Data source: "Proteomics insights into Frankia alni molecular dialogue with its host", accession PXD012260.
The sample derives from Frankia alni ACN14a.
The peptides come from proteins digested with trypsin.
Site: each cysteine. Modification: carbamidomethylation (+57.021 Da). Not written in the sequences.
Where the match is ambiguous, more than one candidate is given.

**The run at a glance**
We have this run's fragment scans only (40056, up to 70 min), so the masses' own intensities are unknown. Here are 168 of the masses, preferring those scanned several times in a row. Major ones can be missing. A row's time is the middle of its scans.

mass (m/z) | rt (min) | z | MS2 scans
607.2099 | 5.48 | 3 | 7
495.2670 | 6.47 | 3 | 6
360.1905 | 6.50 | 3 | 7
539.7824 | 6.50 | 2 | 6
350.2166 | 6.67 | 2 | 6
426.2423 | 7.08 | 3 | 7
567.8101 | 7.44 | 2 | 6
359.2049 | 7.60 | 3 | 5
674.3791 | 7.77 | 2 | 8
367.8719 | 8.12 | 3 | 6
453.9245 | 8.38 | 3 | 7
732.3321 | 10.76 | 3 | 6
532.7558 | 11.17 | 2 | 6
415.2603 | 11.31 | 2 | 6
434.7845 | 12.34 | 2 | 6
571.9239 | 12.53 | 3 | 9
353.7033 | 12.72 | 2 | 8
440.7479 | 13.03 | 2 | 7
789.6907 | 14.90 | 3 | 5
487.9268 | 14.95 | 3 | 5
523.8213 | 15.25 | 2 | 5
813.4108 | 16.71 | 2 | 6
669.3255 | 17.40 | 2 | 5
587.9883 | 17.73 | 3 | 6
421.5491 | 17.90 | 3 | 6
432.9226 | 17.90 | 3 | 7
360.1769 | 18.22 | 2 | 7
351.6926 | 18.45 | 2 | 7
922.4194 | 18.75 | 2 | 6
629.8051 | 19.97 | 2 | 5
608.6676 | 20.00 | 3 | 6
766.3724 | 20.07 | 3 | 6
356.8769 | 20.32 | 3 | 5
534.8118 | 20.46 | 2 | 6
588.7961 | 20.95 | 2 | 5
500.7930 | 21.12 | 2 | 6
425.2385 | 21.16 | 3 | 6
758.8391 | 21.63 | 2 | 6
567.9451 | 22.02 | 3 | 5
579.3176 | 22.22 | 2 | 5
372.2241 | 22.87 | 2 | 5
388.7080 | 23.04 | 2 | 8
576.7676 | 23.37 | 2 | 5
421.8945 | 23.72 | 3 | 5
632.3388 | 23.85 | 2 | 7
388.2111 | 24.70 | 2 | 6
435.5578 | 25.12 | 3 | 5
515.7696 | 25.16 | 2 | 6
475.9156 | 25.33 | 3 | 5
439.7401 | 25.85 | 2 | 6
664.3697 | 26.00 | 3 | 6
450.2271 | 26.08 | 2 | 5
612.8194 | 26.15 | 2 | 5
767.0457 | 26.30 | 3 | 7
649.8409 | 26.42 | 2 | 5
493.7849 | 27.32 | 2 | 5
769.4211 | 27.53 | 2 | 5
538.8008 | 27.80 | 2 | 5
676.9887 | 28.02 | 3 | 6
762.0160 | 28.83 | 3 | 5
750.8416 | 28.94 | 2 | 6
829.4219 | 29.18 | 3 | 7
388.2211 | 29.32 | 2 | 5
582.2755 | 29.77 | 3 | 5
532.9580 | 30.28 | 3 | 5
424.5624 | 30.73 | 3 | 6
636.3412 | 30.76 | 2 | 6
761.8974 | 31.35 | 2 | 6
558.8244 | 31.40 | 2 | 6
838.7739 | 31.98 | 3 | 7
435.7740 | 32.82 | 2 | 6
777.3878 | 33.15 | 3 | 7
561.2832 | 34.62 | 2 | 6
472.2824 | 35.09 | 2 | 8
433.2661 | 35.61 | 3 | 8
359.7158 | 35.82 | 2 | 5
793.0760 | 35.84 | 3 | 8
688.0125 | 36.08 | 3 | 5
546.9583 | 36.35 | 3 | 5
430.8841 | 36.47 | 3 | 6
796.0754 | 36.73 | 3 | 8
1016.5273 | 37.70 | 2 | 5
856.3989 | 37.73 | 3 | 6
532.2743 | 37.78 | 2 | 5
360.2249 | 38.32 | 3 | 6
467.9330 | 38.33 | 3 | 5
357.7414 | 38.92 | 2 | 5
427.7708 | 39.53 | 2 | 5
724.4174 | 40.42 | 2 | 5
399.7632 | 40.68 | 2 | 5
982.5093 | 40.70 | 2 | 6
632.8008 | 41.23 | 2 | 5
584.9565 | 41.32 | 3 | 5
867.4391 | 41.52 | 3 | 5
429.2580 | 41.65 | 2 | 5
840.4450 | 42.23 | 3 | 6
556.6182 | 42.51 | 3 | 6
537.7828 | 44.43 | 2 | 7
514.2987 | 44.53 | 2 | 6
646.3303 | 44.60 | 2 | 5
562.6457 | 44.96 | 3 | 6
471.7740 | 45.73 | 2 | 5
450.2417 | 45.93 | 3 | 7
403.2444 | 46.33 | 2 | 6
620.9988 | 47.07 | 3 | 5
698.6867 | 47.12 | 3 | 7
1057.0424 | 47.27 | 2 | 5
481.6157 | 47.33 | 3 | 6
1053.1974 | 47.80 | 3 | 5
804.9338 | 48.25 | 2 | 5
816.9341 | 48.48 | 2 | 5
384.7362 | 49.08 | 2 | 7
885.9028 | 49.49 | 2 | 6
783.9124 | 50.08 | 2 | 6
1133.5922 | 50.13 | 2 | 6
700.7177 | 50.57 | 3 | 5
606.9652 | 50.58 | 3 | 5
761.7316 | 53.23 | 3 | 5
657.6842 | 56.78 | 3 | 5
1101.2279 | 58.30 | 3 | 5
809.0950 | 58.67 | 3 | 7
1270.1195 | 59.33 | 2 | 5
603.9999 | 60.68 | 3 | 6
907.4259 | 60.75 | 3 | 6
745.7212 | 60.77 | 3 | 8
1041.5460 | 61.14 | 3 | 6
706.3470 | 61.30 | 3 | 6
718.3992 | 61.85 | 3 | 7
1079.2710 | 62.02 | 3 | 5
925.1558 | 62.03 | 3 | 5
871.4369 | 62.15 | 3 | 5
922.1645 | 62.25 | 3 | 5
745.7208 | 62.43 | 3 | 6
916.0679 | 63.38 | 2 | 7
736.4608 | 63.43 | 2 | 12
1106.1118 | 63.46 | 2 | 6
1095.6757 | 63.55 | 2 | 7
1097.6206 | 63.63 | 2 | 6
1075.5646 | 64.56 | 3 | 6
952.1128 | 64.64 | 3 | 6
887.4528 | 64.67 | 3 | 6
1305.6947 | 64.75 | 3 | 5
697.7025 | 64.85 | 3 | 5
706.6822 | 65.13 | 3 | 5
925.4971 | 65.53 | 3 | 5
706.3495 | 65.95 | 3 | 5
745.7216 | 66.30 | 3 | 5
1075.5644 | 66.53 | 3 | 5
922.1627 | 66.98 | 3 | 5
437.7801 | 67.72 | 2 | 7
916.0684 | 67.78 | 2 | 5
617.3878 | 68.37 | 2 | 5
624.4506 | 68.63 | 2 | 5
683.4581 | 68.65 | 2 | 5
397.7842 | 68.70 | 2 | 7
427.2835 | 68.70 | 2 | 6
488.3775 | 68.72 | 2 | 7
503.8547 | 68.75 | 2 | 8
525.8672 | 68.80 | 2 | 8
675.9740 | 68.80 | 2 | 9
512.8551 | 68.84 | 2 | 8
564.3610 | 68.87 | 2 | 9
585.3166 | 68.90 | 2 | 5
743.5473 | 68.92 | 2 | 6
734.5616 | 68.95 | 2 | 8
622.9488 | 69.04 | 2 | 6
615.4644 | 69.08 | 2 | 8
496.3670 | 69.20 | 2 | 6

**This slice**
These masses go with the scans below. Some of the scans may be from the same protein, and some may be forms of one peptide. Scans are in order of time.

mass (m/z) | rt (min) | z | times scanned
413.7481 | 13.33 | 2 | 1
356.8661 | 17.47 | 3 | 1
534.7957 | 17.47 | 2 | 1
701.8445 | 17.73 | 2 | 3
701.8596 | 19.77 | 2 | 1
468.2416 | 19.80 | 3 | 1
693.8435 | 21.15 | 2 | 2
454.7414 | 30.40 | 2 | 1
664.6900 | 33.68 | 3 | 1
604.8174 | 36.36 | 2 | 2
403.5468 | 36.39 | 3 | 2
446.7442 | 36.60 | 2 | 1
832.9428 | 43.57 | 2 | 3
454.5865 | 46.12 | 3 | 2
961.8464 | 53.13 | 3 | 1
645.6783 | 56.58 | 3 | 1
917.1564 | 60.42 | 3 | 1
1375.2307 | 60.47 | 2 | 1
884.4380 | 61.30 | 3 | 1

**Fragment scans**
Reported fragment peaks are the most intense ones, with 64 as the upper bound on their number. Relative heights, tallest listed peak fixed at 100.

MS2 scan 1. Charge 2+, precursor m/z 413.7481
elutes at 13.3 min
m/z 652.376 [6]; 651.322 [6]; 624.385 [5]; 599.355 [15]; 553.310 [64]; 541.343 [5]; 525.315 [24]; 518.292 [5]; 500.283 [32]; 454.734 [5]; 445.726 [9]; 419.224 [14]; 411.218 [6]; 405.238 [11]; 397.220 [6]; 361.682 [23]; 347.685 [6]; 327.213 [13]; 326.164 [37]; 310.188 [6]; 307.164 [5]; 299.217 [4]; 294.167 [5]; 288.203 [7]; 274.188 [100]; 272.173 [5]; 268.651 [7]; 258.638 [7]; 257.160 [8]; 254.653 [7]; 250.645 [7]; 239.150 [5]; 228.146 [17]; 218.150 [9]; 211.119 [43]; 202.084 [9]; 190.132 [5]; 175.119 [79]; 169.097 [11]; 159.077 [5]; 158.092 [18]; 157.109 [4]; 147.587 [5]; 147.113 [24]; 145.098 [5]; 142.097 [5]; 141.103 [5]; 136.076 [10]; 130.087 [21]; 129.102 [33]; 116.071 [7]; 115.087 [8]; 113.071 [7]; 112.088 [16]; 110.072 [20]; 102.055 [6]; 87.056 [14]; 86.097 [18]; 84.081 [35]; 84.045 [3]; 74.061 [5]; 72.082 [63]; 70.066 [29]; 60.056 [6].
Best hit: ARVPEVR
Confidence in the match: medium
Protein: Oligoribonuclease (orn, Q0RPW6), if the peptide is right
Annotated peaks:
| m/z | ion |
|---|---|
| 175.119 | y1 |
| 274.188 | y2 |
| 500.283 | y4 |
| 250.645 | y4++ |
| 599.355 | y5 |
| 228.146 | b2 |
| 327.213 | b3 |
| 553.310 | b5 |
| 652.376 | b6 |
| 157.109 | y1-H2O |
| 158.092 | y1-NH3 |
| 257.160 | y2-NH3 |
| 211.119 | b2-NH3 |
| 310.188 | b3-NH3 |
| 299.217 | a3 |
| 525.315 | a5 |
| 624.385 | a6 |
| 405.238 | precursor-NH3++ |
| 70.066 | imm. P |
| 72.082 | imm. V |
| 84.045 | imm. E-H2O |
| 102.055 | imm. E |
| 112.088 | imm. R-NH3 |

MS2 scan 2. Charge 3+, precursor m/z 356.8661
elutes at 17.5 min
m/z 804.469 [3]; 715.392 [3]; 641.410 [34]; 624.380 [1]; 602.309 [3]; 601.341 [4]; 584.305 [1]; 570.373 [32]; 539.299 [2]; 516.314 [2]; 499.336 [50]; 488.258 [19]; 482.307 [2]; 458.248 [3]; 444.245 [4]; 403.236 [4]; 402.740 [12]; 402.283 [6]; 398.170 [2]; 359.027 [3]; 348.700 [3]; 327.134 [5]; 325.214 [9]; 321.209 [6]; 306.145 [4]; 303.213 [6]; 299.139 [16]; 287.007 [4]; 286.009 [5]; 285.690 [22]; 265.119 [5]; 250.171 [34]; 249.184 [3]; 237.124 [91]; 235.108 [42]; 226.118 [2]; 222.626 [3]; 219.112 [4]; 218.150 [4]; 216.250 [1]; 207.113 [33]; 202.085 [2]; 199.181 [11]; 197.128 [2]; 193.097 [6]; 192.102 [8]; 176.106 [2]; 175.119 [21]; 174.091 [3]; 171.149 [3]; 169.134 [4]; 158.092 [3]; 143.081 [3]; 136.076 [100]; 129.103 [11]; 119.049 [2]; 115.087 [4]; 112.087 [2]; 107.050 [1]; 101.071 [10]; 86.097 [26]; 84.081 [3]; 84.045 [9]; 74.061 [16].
Best hit: TYYAAPVKR
Confidence in the match: high
Protein: Oligoribonuclease (orn, Q0RPW6)
Annotated peaks:
| m/z | ion |
|---|---|
| 175.119 | y1 |
| 303.213 | y2 |
| 402.283 | y3 |
| 499.336 | y4 |
| 250.171 | y4++ |
| 570.373 | y5 |
| 285.690 | y5++ |
| 641.410 | y6 |
| 321.209 | y6++ |
| 804.469 | y7 |
| 402.740 | y7++ |
| 265.119 | b2 |
| 158.092 | y1-NH3 |
| 482.307 | y4-NH3 |
| 624.380 | y6-NH3 |
| 74.061 | a1 |
| 237.124 | a2 |
| 115.087 | int(AA-CO) |
| 143.081 | int(AA) |
| 169.134 | int(PV-CO) |
| 197.128 | int(PV) |
| 207.113 | int(YA-CO) |
| 235.108 | int(YA) |
| 299.139 | int(YY-CO) |
| 306.145 | int(YAA) |
| 327.134 | int(YY) |
| 398.170 | int(YYA) |
| 84.081 | imm. K-NH3 |
| 112.087 | imm. R-NH3 |
| 136.076 | imm. Y |

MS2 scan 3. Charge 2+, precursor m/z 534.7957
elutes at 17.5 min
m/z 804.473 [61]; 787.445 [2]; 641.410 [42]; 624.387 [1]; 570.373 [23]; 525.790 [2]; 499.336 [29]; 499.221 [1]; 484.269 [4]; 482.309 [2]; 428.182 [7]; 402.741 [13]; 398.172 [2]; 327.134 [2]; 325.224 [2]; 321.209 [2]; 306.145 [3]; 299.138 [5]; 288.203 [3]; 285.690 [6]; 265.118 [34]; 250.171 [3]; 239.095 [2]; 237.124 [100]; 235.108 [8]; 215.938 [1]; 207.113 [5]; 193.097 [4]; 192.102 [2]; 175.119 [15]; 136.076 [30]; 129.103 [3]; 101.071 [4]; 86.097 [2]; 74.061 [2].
Same neutral mass as scan 2, in a different charge state and at about the same time. Recurring here: that scan's y4, y4++, y5, y5++, y6, y6++, y7 and y7++.
Best hit: TYYAAPVKR
Confidence in the match: high
Protein: Oligoribonuclease (orn, Q0RPW6)
Annotated peaks:
| m/z | ion |
|---|---|
| 175.119 | y1 |
| 499.336 | y4 |
| 250.171 | y4++ |
| 570.373 | y5 |
| 285.690 | y5++ |
| 641.410 | y6 |
| 321.209 | y6++ |
| 804.473 | y7 |
| 402.741 | y7++ |
| 484.269 | y8++ |
| 265.118 | b2 |
| 428.182 | b3 |
| 499.221 | b4 |
| 482.309 | y4-NH3 |
| 624.387 | y6-NH3 |
| 787.445 | y7-NH3 |
| 74.061 | a1 |
| 237.124 | a2 |
| 525.790 | precursor-H2O++ |
| 207.113 | int(YA-CO) |
| 235.108 | int(YA) |
| 299.138 | int(YY-CO) |
| 306.145 | int(YAA) |
| 325.224 | int(PVK) |
| 327.134 | int(YY) |
| 398.172 | int(YYA) |
| 136.076 | imm. Y |

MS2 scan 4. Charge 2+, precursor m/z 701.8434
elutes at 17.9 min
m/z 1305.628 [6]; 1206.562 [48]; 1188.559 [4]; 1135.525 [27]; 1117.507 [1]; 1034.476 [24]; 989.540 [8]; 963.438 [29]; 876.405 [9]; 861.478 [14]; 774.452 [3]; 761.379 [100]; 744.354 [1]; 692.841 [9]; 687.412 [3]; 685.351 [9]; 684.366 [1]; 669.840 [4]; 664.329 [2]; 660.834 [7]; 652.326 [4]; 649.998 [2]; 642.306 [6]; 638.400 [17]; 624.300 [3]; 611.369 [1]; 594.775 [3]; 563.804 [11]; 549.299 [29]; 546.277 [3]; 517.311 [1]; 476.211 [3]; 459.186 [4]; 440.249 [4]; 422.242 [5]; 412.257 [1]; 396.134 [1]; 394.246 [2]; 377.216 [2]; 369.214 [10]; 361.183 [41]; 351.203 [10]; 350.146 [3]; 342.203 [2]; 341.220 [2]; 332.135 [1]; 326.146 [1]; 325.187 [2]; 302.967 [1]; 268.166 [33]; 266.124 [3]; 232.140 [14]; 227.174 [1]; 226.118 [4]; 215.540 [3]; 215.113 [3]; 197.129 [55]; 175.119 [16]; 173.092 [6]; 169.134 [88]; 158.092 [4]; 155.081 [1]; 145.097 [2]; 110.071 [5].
Best hit: EM[Oxidation]HQSSGLTAAVR
Confidence in the match: fairly high
Protein: Oligoribonuclease (orn, Q0RPW6)
Annotated peaks:
| m/z | ion |
|---|---|
| 175.119 | y1 |
| 517.311 | y5 |
| 687.412 | y7 |
| 774.452 | y8 |
| 861.478 | y9 |
| 989.540 | y10 |
| 563.804 | y11++ |
| 158.092 | y1-NH3 |
| 422.242 | y9-H2O++ |
| 350.146 | b3-CH4SO |
| 396.134 | b3-H2O |
| 669.840 | precursor-CH4SO++ |
| 692.841 | precursor-H2O++ |
| 110.071 | imm. H |

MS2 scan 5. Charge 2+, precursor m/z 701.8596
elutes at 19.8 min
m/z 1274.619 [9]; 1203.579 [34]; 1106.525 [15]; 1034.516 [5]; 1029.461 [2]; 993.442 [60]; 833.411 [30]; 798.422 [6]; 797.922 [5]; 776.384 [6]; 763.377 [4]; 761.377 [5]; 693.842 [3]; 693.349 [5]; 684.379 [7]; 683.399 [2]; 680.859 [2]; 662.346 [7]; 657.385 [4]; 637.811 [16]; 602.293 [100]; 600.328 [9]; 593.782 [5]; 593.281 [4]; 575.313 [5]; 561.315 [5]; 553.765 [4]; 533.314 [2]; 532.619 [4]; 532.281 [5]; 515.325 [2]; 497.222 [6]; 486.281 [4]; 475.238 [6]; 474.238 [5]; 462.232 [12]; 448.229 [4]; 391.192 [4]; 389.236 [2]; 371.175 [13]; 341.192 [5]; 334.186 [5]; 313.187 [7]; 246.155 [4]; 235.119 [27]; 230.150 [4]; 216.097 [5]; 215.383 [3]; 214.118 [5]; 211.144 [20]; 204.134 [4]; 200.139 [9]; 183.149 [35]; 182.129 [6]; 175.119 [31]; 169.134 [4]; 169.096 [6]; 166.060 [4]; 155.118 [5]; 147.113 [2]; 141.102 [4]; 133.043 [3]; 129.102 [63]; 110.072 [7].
Best hit: KAPLCGNSIATDR
Confidence in the match: high
Protein: Oligoribonuclease (orn, Q0RPW6)
Annotated peaks:
| m/z | ion |
|---|---|
| 175.119 | y1 |
| 391.192 | y3 |
| 462.232 | y4 |
| 575.313 | y5 |
| 662.346 | y6 |
| 776.384 | y7 |
| 833.411 | y8 |
| 993.442 | y9 |
| 497.222 | y9++ |
| 1106.525 | y10 |
| 553.765 | y10++ |
| 1203.579 | y11 |
| 602.293 | y11++ |
| 1274.619 | y12 |
| 637.811 | y12++ |
| 200.139 | b2 |
| 593.281 | y11-H2O++ |
| 593.782 | y11-NH3++ |
| 182.129 | b2-H2O |
| 693.349 | precursor-NH3++ |
| 141.102 | int(AP-CO) |
| 169.096 | int(AP) |
| 183.149 | int(PL-CO) |
| 211.144 | int(PL) |
| 371.175 | int(PLC) |
| 133.043 | imm. C(cam) |

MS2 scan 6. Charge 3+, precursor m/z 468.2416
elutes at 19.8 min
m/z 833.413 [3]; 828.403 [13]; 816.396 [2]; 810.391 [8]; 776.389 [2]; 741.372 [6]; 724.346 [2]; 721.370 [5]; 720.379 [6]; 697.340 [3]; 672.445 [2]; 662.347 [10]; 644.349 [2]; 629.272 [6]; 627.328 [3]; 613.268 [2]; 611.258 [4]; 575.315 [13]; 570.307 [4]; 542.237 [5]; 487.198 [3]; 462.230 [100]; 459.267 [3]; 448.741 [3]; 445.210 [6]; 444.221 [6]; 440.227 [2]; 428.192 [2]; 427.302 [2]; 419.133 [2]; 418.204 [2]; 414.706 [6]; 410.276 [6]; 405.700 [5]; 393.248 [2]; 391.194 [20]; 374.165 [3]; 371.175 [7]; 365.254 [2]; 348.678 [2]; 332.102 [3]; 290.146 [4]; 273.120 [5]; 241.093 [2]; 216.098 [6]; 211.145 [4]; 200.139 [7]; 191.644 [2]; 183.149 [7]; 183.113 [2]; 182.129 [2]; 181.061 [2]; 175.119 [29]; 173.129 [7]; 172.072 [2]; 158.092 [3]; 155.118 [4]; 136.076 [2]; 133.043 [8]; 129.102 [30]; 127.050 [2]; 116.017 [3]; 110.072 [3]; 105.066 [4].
The same neutral mass as scan 5, at another charge and at about the same time. Shared peaks include scan 5's b2, y1, y3, y4, y5, y6, y7 and y8.
Best hit: KAPLCGNSIATDR
Confidence in the match: high
Protein: Oligoribonuclease (orn, Q0RPW6)
Annotated peaks:
| m/z | ion |
|---|---|
| 175.119 | y1 |
| 290.146 | y2 |
| 391.194 | y3 |
| 462.230 | y4 |
| 575.315 | y5 |
| 662.347 | y6 |
| 776.389 | y7 |
| 833.413 | y8 |
| 200.139 | b2 |
| 410.276 | b4 |
| 570.307 | b5 |
| 627.328 | b6 |
| 741.372 | b7 |
| 828.403 | b8 |
| 414.706 | b8++ |
| 158.092 | y1-NH3 |
| 273.120 | y2-NH3 |
| 374.165 | y3-NH3 |
| 444.221 | y4-H2O |
| 182.129 | b2-H2O |
| 183.113 | b2-NH3 |
| 393.248 | b4-NH3 |
| 724.346 | b7-NH3 |
| 810.391 | b8-H2O |
| 405.700 | b8-H2O++ |
| 172.072 | int(GN) |
| 183.149 | int(PL-CO) |
| 211.145 | int(PL) |
| 332.102 | int(CGN) |
| 371.175 | int(PLC) |
| 419.133 | int(CGNS) |
| 542.237 | int(PLCGN) |
| 629.272 | int(PLCGNS) |
| 133.043 | imm. C(cam) |

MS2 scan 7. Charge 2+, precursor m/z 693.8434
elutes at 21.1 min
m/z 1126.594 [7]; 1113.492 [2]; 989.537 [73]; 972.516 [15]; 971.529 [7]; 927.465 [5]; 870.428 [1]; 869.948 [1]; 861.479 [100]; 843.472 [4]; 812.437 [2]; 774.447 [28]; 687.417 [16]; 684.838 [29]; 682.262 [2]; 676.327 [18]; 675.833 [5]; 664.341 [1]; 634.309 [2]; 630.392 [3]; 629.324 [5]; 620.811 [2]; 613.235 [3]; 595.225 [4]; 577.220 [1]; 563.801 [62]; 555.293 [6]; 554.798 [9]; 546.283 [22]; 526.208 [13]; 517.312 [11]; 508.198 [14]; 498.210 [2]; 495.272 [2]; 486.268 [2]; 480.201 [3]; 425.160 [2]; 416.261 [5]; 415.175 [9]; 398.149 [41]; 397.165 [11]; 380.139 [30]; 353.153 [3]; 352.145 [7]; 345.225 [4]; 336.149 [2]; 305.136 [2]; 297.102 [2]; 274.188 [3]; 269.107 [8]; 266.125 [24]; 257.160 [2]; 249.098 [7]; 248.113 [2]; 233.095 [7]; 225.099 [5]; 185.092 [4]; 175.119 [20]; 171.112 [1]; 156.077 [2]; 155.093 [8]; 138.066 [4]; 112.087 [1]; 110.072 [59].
Against scan 4, this peptide measures about 16.00 Da lighter. Recurring here: scan 4's y1, y5, y7, y8, y9, y10 and y11++.
Best hit: EMHQSSGLTAAVR
Confidence in the match: high
Protein: Oligoribonuclease (orn, Q0RPW6)
Annotated peaks:
| m/z | ion |
|---|---|
| 175.119 | y1 |
| 274.188 | y2 |
| 345.225 | y3 |
| 416.261 | y4 |
| 517.312 | y5 |
| 630.392 | y6 |
| 687.417 | y7 |
| 774.447 | y8 |
| 861.479 | y9 |
| 989.537 | y10 |
| 495.272 | y10++ |
| 1126.594 | y11 |
| 563.801 | y11++ |
| 629.324 | y12++ |
| 398.149 | b3 |
| 526.208 | b4 |
| 613.235 | b5 |
| 1113.492 | b11 |
| 257.160 | y2-NH3 |
| 843.472 | y9-H2O |
| 971.529 | y10-H2O |
| 972.516 | y10-NH3 |
| 486.268 | y10-H2O++ |
| 554.798 | y11-H2O++ |
| 555.293 | y11-NH3++ |
| 620.811 | y12-NH3++ |
| 380.139 | b3-H2O |
| 508.198 | b4-H2O |
| 595.225 | b5-H2O |
| 682.262 | b6-H2O |
| 233.095 | a2 |
| 498.210 | a4 |
| 684.838 | precursor-H2O++ |
| 171.112 | int(GL) |
| 266.125 | int(HQ) |
| 269.107 | int(MH) |
| 397.165 | int(MHQ) |
| 110.072 | imm. H |
| 112.087 | imm. R-NH3 |

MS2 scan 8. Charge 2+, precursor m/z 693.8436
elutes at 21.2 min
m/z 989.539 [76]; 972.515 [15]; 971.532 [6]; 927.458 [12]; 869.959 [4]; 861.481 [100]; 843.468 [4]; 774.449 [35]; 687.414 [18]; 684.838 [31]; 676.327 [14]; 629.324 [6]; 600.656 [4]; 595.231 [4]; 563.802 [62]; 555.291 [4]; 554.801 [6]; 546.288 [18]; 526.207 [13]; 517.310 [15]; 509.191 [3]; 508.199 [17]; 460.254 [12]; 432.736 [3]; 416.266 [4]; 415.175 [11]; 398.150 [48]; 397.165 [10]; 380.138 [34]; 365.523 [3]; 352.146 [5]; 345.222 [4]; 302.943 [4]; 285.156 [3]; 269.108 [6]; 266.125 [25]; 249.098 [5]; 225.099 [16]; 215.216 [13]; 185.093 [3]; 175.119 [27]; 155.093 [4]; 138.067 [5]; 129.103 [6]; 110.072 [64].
Same precursor as scan 7 and at about the same time. Shared peaks include scan 7's y4, y5, y7, y8, y9, y10, y11++ and y12++.
Best hit: EMHQSSGLTAAVR
Confidence in the match: high
Protein: Oligoribonuclease (orn, Q0RPW6)
Annotated peaks:
| m/z | ion |
|---|---|
| 175.119 | y1 |
| 345.222 | y3 |
| 416.266 | y4 |
| 517.310 | y5 |
| 687.414 | y7 |
| 774.449 | y8 |
| 861.481 | y9 |
| 989.539 | y10 |
| 563.802 | y11++ |
| 629.324 | y12++ |
| 398.150 | b3 |
| 526.207 | b4 |
| 843.468 | y9-H2O |
| 971.532 | y10-H2O |
| 972.515 | y10-NH3 |
| 554.801 | y11-H2O++ |
| 555.291 | y11-NH3++ |
| 380.138 | b3-H2O |
| 508.199 | b4-H2O |
| 595.231 | b5-H2O |
| 684.838 | precursor-H2O++ |
| 266.125 | int(HQ) |
| 269.108 | int(MH) |
| 397.165 | int(MHQ) |
| 110.072 | imm. H |

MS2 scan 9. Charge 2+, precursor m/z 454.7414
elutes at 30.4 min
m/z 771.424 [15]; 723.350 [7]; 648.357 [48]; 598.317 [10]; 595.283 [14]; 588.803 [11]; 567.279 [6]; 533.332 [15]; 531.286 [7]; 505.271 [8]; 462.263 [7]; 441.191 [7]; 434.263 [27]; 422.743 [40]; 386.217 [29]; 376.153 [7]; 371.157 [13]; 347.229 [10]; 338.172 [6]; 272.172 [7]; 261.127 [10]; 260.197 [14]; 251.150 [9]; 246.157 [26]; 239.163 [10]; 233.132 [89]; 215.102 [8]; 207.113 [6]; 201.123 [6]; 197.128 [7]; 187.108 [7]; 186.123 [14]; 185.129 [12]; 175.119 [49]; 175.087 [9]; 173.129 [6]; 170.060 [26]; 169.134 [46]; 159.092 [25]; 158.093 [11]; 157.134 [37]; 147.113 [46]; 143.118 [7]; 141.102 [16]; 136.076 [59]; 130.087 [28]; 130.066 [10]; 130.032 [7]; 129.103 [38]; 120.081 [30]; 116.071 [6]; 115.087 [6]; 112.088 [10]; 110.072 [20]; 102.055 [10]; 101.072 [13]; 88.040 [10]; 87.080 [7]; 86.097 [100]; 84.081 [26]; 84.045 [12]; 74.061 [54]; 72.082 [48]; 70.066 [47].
Best hit: M[Oxidation]IDVSSIK
Confidence in the match: high
Protein: Oligoribonuclease (orn, Q0RPW6)
Annotated peaks:
| m/z | ion |
|---|---|
| 147.113 | y1 |
| 260.197 | y2 |
| 347.229 | y3 |
| 434.263 | y4 |
| 533.332 | y5 |
| 648.357 | y6 |
| 261.127 | b2 |
| 376.153 | b3 |
| 129.103 | y1-H2O |
| 130.087 | y1-NH3 |
| 197.128 | b2-CH4SO |
| 233.132 | a2 |
| 422.743 | precursor-CH4SO++ |
| 72.082 | imm. V |
| 84.081 | imm. K-NH3 |
| 86.097 | imm. L/I |
| 88.040 | imm. D |

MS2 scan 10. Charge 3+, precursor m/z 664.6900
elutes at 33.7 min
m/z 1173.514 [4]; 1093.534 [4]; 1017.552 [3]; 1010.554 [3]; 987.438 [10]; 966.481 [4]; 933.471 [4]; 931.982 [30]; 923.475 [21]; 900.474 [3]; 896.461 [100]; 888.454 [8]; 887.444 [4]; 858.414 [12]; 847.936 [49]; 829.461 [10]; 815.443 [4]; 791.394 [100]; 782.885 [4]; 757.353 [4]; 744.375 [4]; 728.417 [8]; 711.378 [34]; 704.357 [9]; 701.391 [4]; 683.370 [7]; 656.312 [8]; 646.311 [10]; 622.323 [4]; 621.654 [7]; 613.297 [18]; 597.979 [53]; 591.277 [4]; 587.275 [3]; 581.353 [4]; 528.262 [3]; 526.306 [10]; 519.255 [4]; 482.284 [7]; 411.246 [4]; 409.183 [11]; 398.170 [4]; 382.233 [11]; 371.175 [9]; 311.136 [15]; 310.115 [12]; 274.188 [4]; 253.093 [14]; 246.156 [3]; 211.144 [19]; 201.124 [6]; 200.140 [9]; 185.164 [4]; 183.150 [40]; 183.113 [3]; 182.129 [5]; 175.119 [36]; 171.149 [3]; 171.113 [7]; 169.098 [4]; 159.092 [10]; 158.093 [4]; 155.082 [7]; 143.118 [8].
Best hit: KAPLCGNSIATDRTFLAR with an M+1 precursor
Confidence in the match: fairly high
Protein: Oligoribonuclease (orn, Q0RPW6)
Annotated peaks:
| m/z | ion |
|---|---|
| 175.119 | y1 |
| 246.156 | y2 |
| 382.233 | y6++ |
| 711.378 | y13++ |
| 791.394 | y14++ |
| 847.936 | y15++ |
| 896.461 | y16++ |
| 597.979 | y16+++ |
| 931.982 | y17++ |
| 621.654 | y17+++ |
| 200.140 | b2 |
| 158.093 | y1-NH3 |
| 782.885 | y14-NH3++ |
| 182.129 | b2-H2O |
| 183.113 | b2-NH3 |
| 923.475 | b9-H2O |
| 169.098 | int(AP) |
| 183.150 | int(PL-CO) |
| 201.124 | int(SI) |
| 211.144 | int(PL) |
| 371.175 | int(PLC) |

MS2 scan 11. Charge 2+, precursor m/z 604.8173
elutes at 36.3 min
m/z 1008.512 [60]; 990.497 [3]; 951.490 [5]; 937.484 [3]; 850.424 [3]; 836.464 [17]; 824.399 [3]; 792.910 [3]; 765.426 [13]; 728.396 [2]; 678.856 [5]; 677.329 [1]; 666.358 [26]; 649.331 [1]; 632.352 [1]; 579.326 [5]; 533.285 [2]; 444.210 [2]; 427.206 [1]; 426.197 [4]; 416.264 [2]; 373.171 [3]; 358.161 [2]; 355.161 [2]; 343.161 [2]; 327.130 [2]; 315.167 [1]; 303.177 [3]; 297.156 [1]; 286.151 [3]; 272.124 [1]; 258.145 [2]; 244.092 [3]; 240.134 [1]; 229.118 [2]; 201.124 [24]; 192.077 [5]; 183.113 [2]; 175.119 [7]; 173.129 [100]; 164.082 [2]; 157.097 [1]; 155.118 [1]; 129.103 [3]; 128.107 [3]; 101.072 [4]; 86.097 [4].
Best hit: TVGDAVSYIQR
Confidence in the match: high
Protein: Acyl carrier protein (acpP, Q0RE12)
Annotated peaks:
| m/z | ion |
|---|---|
| 175.119 | y1 |
| 303.177 | y2 |
| 416.264 | y3 |
| 579.326 | y4 |
| 666.358 | y5 |
| 765.426 | y6 |
| 836.464 | y7 |
| 951.490 | y8 |
| 1008.512 | y9 |
| 201.124 | b2 |
| 258.145 | b3 |
| 373.171 | b4 |
| 444.210 | b5 |
| 286.151 | y2-NH3 |
| 649.331 | y5-NH3 |
| 990.497 | y9-H2O |
| 183.113 | b2-H2O |
| 240.134 | b3-H2O |
| 355.161 | b4-H2O |
| 426.197 | b5-H2O |
| 173.129 | a2 |
| 129.103 | int(VG-CO) |
| 157.097 | int(VG) |
| 244.092 | int(GDA) |
| 272.124 | int(VGD) |
| 343.161 | int(VGDA) |
| 86.097 | imm. L/I |
| 101.072 | imm. Q |

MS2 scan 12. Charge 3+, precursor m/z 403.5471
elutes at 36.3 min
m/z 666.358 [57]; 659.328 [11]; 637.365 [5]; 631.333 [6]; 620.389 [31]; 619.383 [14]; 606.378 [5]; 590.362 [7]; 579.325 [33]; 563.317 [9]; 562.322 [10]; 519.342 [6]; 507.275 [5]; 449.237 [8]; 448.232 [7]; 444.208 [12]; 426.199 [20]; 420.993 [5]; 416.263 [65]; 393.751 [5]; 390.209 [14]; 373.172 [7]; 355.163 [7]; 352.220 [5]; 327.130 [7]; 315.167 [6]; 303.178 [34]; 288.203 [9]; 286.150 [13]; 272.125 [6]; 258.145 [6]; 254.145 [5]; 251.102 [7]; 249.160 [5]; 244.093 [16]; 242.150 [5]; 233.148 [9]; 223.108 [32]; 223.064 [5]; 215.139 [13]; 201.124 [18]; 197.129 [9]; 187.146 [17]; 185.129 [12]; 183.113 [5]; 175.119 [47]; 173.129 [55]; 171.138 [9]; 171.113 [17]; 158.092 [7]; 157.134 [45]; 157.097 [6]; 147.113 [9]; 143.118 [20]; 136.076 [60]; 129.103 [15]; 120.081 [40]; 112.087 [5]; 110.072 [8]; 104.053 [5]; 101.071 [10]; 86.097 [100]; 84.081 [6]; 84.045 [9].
The same neutral mass as scan 11, in a different charge state and at about the same time. Recurring here: scan 11's b3, b4, b5, y1, y2, y3, y4 and y5.
Best hit: TVGDAVSYIQR
Confidence in the match: high
Protein: Acyl carrier protein (acpP, Q0RE12)
Annotated peaks:
| m/z | ion |
|---|---|
| 175.119 | y1 |
| 303.178 | y2 |
| 416.263 | y3 |
| 579.325 | y4 |
| 666.358 | y5 |
| 201.124 | b2 |
| 258.145 | b3 |
| 373.172 | b4 |
| 444.208 | b5 |
| 158.092 | y1-NH3 |
| 286.150 | y2-NH3 |
| 183.113 | b2-H2O |
| 355.163 | b4-H2O |
| 426.199 | b5-H2O |
| 173.129 | a2 |
| 129.103 | int(VG-CO) |
| 143.118 | int(AV-CO) |
| 157.097 | int(VG) |
| 171.113 | int(AV) |
| 223.108 | int(SY-CO) |
| 242.150 | int(IQ) |
| 244.093 | int(GDA) |
| 251.102 | int(SY) |
| 272.125 | int(VGD) |
| 84.045 | imm. Q-NH3 |
| 86.097 | imm. L/I |
| 101.071 | imm. Q |
| 112.087 | imm. R-NH3 |
| 136.076 | imm. Y |

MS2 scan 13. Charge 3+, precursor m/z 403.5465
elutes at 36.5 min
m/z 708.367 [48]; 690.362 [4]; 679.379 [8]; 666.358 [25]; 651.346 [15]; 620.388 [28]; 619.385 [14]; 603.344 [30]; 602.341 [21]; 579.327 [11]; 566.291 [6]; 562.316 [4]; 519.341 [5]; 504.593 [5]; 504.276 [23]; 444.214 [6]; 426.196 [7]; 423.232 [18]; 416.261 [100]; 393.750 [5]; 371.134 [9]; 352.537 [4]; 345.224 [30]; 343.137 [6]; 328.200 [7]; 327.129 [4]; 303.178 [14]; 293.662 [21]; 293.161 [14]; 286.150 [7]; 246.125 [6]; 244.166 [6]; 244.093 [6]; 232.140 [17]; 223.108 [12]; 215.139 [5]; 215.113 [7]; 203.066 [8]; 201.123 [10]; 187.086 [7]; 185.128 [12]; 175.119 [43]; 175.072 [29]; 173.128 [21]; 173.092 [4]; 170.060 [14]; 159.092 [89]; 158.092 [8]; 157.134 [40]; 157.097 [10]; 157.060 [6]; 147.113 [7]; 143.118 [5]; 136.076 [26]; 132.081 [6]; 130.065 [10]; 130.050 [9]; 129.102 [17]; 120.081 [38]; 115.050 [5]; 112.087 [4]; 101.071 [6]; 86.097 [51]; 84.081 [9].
Same precursor as scan 12 and at about the same time. The peaks in common include that scan's b2, b5, y1, y2, y3, y4 and y5.
Best hit: TVGDAVSYIQR
Confidence in the match: high
Protein: Acyl carrier protein (acpP, Q0RE12)
Annotated peaks:
| m/z | ion |
|---|---|
| 175.119 | y1 |
| 303.178 | y2 |
| 416.261 | y3 |
| 579.327 | y4 |
| 666.358 | y5 |
| 201.123 | b2 |
| 444.214 | b5 |
| 158.092 | y1-NH3 |
| 286.150 | y2-NH3 |
| 426.196 | b5-H2O |
| 173.128 | a2 |
| 244.093 | int(GDA) |
| 86.097 | imm. L/I |
| 101.071 | imm. Q |
| 112.087 | imm. R-NH3 |
| 136.076 | imm. Y |

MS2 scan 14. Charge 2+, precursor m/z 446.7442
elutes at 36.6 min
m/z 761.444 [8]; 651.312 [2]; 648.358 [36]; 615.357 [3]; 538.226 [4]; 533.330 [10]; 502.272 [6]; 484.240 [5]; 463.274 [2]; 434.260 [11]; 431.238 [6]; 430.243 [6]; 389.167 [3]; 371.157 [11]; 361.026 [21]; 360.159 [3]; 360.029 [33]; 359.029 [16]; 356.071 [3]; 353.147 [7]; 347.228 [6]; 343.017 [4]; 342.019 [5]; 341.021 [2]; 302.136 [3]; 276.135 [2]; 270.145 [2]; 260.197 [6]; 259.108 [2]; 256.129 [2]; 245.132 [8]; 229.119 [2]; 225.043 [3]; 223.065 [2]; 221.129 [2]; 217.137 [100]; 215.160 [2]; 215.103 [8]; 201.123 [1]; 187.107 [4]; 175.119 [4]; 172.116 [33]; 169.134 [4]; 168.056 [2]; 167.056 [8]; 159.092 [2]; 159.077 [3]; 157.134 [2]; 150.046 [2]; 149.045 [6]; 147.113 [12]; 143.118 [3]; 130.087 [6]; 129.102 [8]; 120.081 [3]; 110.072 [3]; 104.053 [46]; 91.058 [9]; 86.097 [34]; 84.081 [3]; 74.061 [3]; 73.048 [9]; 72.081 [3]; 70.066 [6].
Relative to scan 9, this peptide measures about 15.99 Da lighter. Shared peaks include that scan's y1, y2, y3, y4, y5 and y6. Moved by the same mass: that scan's b2 to 245.132, b3 to 360.159.
Best hit: MIDVSSIK
Confidence in the match: high
Protein: Oligoribonuclease (orn, Q0RPW6)
Annotated peaks:
| m/z | ion |
|---|---|
| 147.113 | y1 |
| 260.197 | y2 |
| 347.228 | y3 |
| 434.260 | y4 |
| 533.330 | y5 |
| 648.358 | y6 |
| 761.444 | y7 |
| 245.132 | b2 |
| 360.159 | b3 |
| 129.102 | y1-H2O |
| 130.087 | y1-NH3 |
| 217.137 | a2 |
| 187.107 | int(VS) |
| 201.123 | int(SI) |
| 215.103 | int(DV) |
| 229.119 | int(ID) |
| 302.136 | int(DVS) |
| 389.167 | int(DVSS) |
| 72.081 | imm. V |
| 84.081 | imm. K-NH3 |
| 86.097 | imm. L/I |
| 104.053 | imm. M |

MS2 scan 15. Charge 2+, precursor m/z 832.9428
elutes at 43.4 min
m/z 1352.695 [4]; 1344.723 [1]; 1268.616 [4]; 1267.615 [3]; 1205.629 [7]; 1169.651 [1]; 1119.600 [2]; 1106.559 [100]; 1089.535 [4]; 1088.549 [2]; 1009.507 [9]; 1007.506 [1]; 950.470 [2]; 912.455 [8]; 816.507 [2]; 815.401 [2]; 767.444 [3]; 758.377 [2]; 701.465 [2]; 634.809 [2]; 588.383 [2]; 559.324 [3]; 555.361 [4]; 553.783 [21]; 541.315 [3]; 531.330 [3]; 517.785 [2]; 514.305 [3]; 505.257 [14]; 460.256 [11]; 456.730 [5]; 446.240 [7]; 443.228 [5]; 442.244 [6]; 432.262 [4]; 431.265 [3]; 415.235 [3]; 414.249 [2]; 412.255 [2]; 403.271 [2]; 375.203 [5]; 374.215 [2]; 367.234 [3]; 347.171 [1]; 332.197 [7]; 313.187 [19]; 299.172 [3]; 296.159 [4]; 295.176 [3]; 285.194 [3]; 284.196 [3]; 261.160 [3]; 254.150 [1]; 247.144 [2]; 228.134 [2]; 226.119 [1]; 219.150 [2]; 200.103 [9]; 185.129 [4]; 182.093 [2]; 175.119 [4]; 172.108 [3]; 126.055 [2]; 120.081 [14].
Best hit: QALFVPPPGPGTEQAR
Confidence in the match: high
Protein: Oligoribonuclease (orn, Q0RPW6)
Annotated peaks:
| m/z | ion |
|---|---|
| 175.119 | y1 |
| 374.215 | y3 |
| 758.377 | y7 |
| 815.401 | y8 |
| 912.455 | y9 |
| 456.730 | y9++ |
| 1009.507 | y10 |
| 505.257 | y10++ |
| 1106.559 | y11 |
| 553.783 | y11++ |
| 1205.629 | y12 |
| 1352.695 | y13 |
| 200.103 | b2 |
| 313.187 | b3 |
| 460.256 | b4 |
| 559.324 | b5 |
| 1088.549 | y11-H2O |
| 1089.535 | y11-NH3 |
| 182.093 | b2-H2O |
| 295.176 | b3-H2O |
| 296.159 | b3-NH3 |
| 442.244 | b4-H2O |
| 443.228 | b4-NH3 |
| 541.315 | b5-H2O |
| 172.108 | a2 |
| 285.194 | a3 |
| 432.262 | a4 |
| 531.330 | a5 |
| 185.129 | int(AL) |
| 219.150 | int(FV-CO) |
| 247.144 | int(FV) |
| 261.160 | int(LF) |
| 332.197 | int(ALF) |
| 431.265 | int(ALFV) |
| 446.240 | int(PPPGP) |
| 120.081 | imm. F |

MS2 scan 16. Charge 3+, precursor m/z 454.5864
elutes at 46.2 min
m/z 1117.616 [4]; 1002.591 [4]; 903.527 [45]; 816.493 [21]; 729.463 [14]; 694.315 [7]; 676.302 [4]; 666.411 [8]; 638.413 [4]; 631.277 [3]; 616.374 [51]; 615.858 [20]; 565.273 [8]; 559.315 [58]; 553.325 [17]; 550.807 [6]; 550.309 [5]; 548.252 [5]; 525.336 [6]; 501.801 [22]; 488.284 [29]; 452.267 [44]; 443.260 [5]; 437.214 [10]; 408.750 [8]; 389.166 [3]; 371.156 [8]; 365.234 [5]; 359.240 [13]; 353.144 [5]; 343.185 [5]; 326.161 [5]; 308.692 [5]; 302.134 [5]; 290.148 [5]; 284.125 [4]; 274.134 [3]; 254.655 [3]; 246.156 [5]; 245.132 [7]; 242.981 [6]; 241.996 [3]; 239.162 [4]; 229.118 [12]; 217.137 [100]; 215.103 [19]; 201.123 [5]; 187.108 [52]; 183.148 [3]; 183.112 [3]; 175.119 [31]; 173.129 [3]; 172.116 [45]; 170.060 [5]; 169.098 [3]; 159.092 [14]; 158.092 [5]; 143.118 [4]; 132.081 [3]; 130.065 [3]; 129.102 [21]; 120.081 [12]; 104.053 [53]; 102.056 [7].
Against scan 14, the neutral mass is about 469.26 Da heavier. The peaks in common include that scan's b2. Moved by the same mass: scan 14's y1 to 616.374 (y5 here), y2 to 729.463 (y6 here), y3 to 816.493 (y7 here), y4 to 903.527 (y8 here), y5 to 1002.591 (y9 here).
Best hit: MIDVSSIKELAR
Confidence in the match: high
Protein: Oligoribonuclease (orn, Q0RPW6)
Annotated peaks:
| m/z | ion |
|---|---|
| 175.119 | y1 |
| 246.156 | y2 |
| 359.240 | y3 |
| 488.284 | y4 |
| 616.374 | y5 |
| 308.692 | y5++ |
| 729.463 | y6 |
| 365.234 | y6++ |
| 816.493 | y7 |
| 408.750 | y7++ |
| 903.527 | y8 |
| 452.267 | y8++ |
| 1002.591 | y9 |
| 501.801 | y9++ |
| 1117.616 | y10 |
| 559.315 | y10++ |
| 615.858 | y11++ |
| 245.132 | b2 |
| 158.092 | y1-NH3 |
| 443.260 | y8-H2O++ |
| 550.309 | y10-H2O++ |
| 550.807 | y10-NH3++ |
| 217.137 | a2 |
| 169.098 | int(VS-H2O) |
| 173.129 | int(SI-CO) |
| 183.112 | int(SI-H2O) |
| 187.108 | int(VS) |
| 201.123 | int(SI) |
| 215.103 | int(DV) |
| 229.118 | int(ID) |
| 284.125 | int(DVS-H2O) |
| 302.134 | int(DVS) |
| 389.166 | int(DVSS) |
| 102.056 | imm. E |
| 104.053 | imm. M |

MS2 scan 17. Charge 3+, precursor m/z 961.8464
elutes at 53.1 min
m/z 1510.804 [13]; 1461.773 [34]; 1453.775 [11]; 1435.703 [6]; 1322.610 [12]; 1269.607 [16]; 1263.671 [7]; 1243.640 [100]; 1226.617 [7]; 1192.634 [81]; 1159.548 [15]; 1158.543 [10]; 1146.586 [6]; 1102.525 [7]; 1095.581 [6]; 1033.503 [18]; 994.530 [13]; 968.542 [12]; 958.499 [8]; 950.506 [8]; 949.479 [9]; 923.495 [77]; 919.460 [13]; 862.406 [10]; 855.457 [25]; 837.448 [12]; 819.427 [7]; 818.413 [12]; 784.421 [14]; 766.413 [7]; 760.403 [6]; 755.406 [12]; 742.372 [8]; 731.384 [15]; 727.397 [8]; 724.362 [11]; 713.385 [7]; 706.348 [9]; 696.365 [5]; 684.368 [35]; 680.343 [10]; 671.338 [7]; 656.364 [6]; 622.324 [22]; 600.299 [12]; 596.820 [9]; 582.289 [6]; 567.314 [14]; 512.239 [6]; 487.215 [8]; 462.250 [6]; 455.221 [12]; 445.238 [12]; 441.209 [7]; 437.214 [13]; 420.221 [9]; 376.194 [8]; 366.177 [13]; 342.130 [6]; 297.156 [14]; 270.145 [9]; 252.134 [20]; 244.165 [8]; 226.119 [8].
Best hit: AQTDAILAALPAGASAPTAPTAPAAPSGGAAPK
Confidence in the match: fairly high
Protein: Oligoribonuclease (orn, Q0RPW6)
Annotated peaks:
| m/z | ion |
|---|---|
| 244.165 | y2 |
| 684.368 | y8 |
| 755.406 | y9 |
| 923.495 | y11 |
| 462.250 | y11++ |
| 994.530 | y12 |
| 1095.581 | y13 |
| 1192.634 | y14 |
| 596.820 | y14++ |
| 1263.671 | y15 |
| 1461.773 | y17 |
| 731.384 | y17++ |
| 958.499 | y23++ |
| 487.215 | b5 |
| 600.299 | b6 |
| 713.385 | b7 |
| 784.421 | b8 |
| 855.457 | b9 |
| 968.542 | b10 |
| 582.289 | b6-H2O |
| 766.413 | b8-H2O |
| 837.448 | b9-H2O |
| 226.119 | int(PAG) |
| 252.134 | int(APT-H2O) |
| 270.145 | int(APT) |
| 297.156 | int(PAGA) |
| 441.209 | int(PSGGAA) |
Likely also present: GAYPVLYGPDEPFAPGGSK (2+, m/z 961.47): y5 445.238, y8 760.403, b10 1033.503, y12 1158.543

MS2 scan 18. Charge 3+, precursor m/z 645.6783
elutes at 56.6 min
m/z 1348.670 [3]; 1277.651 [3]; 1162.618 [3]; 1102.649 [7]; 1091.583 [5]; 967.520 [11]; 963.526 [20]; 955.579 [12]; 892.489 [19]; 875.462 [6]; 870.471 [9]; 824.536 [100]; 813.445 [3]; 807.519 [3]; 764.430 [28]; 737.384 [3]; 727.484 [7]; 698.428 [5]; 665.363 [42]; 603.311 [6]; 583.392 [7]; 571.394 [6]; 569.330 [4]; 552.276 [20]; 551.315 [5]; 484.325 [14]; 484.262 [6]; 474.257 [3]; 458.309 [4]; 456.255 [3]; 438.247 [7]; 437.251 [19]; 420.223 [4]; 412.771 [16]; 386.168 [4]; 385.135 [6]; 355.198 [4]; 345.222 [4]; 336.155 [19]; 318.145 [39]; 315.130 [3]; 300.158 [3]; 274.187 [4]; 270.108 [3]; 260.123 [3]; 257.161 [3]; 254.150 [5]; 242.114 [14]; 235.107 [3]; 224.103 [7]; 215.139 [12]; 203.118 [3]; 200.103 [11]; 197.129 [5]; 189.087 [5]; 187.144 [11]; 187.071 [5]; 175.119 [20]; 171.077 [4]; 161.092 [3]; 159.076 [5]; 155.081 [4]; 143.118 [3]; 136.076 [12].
Best hit: ASTLTLADAQAQVLDYVR
Confidence in the match: high
Protein: Oligoribonuclease (orn, Q0RPW6)
Annotated peaks:
| m/z | ion |
|---|---|
| 175.119 | y1 |
| 274.187 | y2 |
| 437.251 | y3 |
| 552.276 | y4 |
| 665.363 | y5 |
| 764.430 | y6 |
| 892.489 | y7 |
| 963.526 | y8 |
| 1091.583 | y9 |
| 1162.618 | y10 |
| 1277.651 | y11 |
| 1348.670 | y12 |
| 159.076 | b2 |
| 260.123 | b3 |
| 474.257 | b5 |
| 257.161 | y2-NH3 |
| 420.223 | y3-NH3 |
| 875.462 | y7-NH3 |
| 242.114 | b3-H2O |
| 355.198 | b4-H2O |
| 569.330 | b6-H2O |
| 315.130 | int(DAQ) |
| 386.168 | int(ADAQ) |
| 136.076 | imm. Y |
Likely also present: ELLSSYEFPGDDVPVIR (3+, m/z 645.99): y4 484.325, y5 583.392, y7 813.445, y8 870.471, y9 967.520

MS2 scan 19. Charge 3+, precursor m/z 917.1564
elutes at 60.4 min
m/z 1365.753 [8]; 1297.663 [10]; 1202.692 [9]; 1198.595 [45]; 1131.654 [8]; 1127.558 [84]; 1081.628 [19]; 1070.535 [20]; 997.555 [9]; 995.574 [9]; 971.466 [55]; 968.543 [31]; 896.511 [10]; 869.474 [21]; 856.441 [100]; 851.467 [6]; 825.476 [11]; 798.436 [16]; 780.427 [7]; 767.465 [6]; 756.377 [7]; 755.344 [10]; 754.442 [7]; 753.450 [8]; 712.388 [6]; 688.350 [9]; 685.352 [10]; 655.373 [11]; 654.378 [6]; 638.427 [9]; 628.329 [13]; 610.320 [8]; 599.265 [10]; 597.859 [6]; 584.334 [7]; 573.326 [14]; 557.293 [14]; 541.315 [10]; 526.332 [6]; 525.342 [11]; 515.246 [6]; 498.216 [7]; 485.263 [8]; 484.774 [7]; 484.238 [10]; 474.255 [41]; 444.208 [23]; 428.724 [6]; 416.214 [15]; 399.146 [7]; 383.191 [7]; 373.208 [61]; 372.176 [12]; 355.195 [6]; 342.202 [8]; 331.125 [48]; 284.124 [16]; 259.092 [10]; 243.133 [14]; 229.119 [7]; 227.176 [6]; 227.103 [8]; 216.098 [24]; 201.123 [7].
Best hit: SQDILAGLAVILEEVAGVDPADVTPEK
Confidence in the match: high
Protein: Acyl carrier protein (acpP, Q0RE12)
Annotated peaks:
| m/z | ion |
|---|---|
| 373.208 | y3 |
| 474.255 | y4 |
| 573.326 | y5 |
| 688.350 | y6 |
| 856.441 | y8 |
| 428.724 | y8++ |
| 971.466 | y9 |
| 1070.535 | y10 |
| 1127.558 | y11 |
| 1198.595 | y12 |
| 1297.663 | y13 |
| 216.098 | b2 |
| 331.125 | b3 |
| 444.208 | b4 |
| 557.293 | b5 |
| 628.329 | b6 |
| 685.352 | b7 |
| 798.436 | b8 |
| 869.474 | b9 |
| 968.543 | b10 |
| 1081.628 | b11 |
| 355.195 | y3-H2O |
| 229.119 | y4-NH3++ |
| 610.320 | b6-H2O |
| 780.427 | b8-H2O |
| 851.467 | b9-H2O |
| 416.214 | a4 |
| 201.123 | int(VT) |
| 227.103 | int(PE) |
| 227.176 | int(IL) |
| 243.133 | int(LE) |
| 259.092 | int(EE) |
| 284.124 | int(DPA) |
| 342.202 | int(DIL) |
| 372.176 | int(LEE) |
| 383.191 | int(VDPA) |
| 484.238 | int(PADVT) |
| 485.263 | int(ILEE) |

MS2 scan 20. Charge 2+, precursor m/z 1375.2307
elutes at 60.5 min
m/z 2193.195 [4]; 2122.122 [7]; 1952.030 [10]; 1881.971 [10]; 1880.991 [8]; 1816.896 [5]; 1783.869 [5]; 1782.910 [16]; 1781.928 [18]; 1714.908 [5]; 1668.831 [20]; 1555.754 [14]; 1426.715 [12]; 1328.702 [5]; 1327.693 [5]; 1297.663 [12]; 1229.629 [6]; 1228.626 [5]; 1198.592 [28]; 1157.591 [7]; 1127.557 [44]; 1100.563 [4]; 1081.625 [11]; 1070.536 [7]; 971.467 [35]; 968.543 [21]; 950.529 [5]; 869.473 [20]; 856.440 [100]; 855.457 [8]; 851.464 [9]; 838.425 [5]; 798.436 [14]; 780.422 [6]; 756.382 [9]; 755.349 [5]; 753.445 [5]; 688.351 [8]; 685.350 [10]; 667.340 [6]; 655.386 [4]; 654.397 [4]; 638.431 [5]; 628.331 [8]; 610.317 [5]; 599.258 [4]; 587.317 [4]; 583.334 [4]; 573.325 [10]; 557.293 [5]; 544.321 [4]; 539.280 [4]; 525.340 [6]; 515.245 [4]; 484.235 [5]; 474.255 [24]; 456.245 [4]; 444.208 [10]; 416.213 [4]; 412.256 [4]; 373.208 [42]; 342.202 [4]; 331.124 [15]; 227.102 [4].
Same neutral mass as scan 19, at another charge and at about the same time. Recurring here: that scan's y5, y6, y8, y9, y10, y11, y12 and y13.
Best hit: SQDILAGLAVILEEVAGVDPADVTPEK
Confidence in the match: high
Protein: Acyl carrier protein (acpP, Q0RE12)
Annotated peaks:
| m/z | ion |
|---|---|
| 373.208 | y3 |
| 474.255 | y4 |
| 573.325 | y5 |
| 688.351 | y6 |
| 856.440 | y8 |
| 971.467 | y9 |
| 1070.536 | y10 |
| 1127.557 | y11 |
| 1198.592 | y12 |
| 1297.663 | y13 |
| 1426.715 | y14 |
| 1555.754 | y15 |
| 1668.831 | y16 |
| 1781.928 | y17 |
| 1880.991 | y18 |
| 1952.030 | y19 |
| 2122.122 | y21 |
| 331.124 | b3 |
| 444.208 | b4 |
| 557.293 | b5 |
| 628.331 | b6 |
| 685.350 | b7 |
| 798.436 | b8 |
| 869.473 | b9 |
| 968.543 | b10 |
| 1081.625 | b11 |
| 456.245 | y4-H2O |
| 838.425 | y8-H2O |
| 539.280 | b5-H2O |
| 610.317 | b6-H2O |
| 667.340 | b7-H2O |
| 780.422 | b8-H2O |
| 851.464 | b9-H2O |
| 950.529 | b10-H2O |
| 416.213 | a4 |
| 227.102 | int(PE) |
| 342.202 | int(DIL) |

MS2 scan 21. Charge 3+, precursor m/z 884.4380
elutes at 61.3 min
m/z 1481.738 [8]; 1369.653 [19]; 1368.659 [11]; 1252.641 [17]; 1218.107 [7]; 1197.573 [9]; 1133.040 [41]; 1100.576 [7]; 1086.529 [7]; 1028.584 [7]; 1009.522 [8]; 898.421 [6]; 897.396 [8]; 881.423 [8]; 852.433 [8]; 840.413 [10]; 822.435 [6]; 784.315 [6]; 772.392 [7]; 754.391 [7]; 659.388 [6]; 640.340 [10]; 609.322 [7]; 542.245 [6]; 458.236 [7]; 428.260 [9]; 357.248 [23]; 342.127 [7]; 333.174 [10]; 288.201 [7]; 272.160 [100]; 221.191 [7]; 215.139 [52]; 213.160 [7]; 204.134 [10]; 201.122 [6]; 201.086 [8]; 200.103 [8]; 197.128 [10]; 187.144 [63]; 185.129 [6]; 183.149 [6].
Best hit: none found

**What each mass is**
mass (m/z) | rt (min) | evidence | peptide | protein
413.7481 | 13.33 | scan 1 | ARVPEVR (uncertain) | orn, if the peptide is right
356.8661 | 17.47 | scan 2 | TYYAAPVKR | orn
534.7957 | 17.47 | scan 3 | TYYAAPVKR | orn
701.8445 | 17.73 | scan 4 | EM[Oxidation]HQSSGLTAAVR | orn
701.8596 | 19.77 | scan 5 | KAPLCGNSIATDR | orn
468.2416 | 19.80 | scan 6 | KAPLCGNSIATDR | orn
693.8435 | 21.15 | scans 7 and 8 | EMHQSSGLTAAVR | orn
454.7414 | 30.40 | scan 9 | M[Oxidation]IDVSSIK | orn
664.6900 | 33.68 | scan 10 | KAPLCGNSIATDRTFLAR with an M+1 precursor | orn
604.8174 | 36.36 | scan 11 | TVGDAVSYIQR | acpP
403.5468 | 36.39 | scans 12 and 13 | TVGDAVSYIQR | acpP
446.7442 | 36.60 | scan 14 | MIDVSSIK | orn
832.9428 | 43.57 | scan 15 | QALFVPPPGPGTEQAR | orn
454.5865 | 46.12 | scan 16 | MIDVSSIKELAR | orn
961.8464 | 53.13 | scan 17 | AQTDAILAALPAGASAPTAPTAPAAPSGGAAPK | orn
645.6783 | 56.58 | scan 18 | ASTLTLADAQAQVLDYVR | orn
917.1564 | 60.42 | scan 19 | SQDILAGLAVILEEVAGVDPADVTPEK | acpP
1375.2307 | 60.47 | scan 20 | SQDILAGLAVILEEVAGVDPADVTPEK | acpP
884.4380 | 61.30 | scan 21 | unlabelled | -

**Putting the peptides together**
- Scans 2, 3, 4, 5, 6, 7, 8, 9, 10, 14, 15, 16, 17 and 18: 9 peptides of Oligoribonuclease (orn, Q0RPW6). These scans cover residues 74-104, 112-129, 142-153, 159-167, 188-203 and 211-243 of its 256 residues. Scan 1 may belong here too.
- Scans 11, 12, 13, 19 and 20: 2 peptides of Acyl carrier protein (acpP, Q0RE12). These scans cover residues 2-28 and 66-76 of its 81 residues.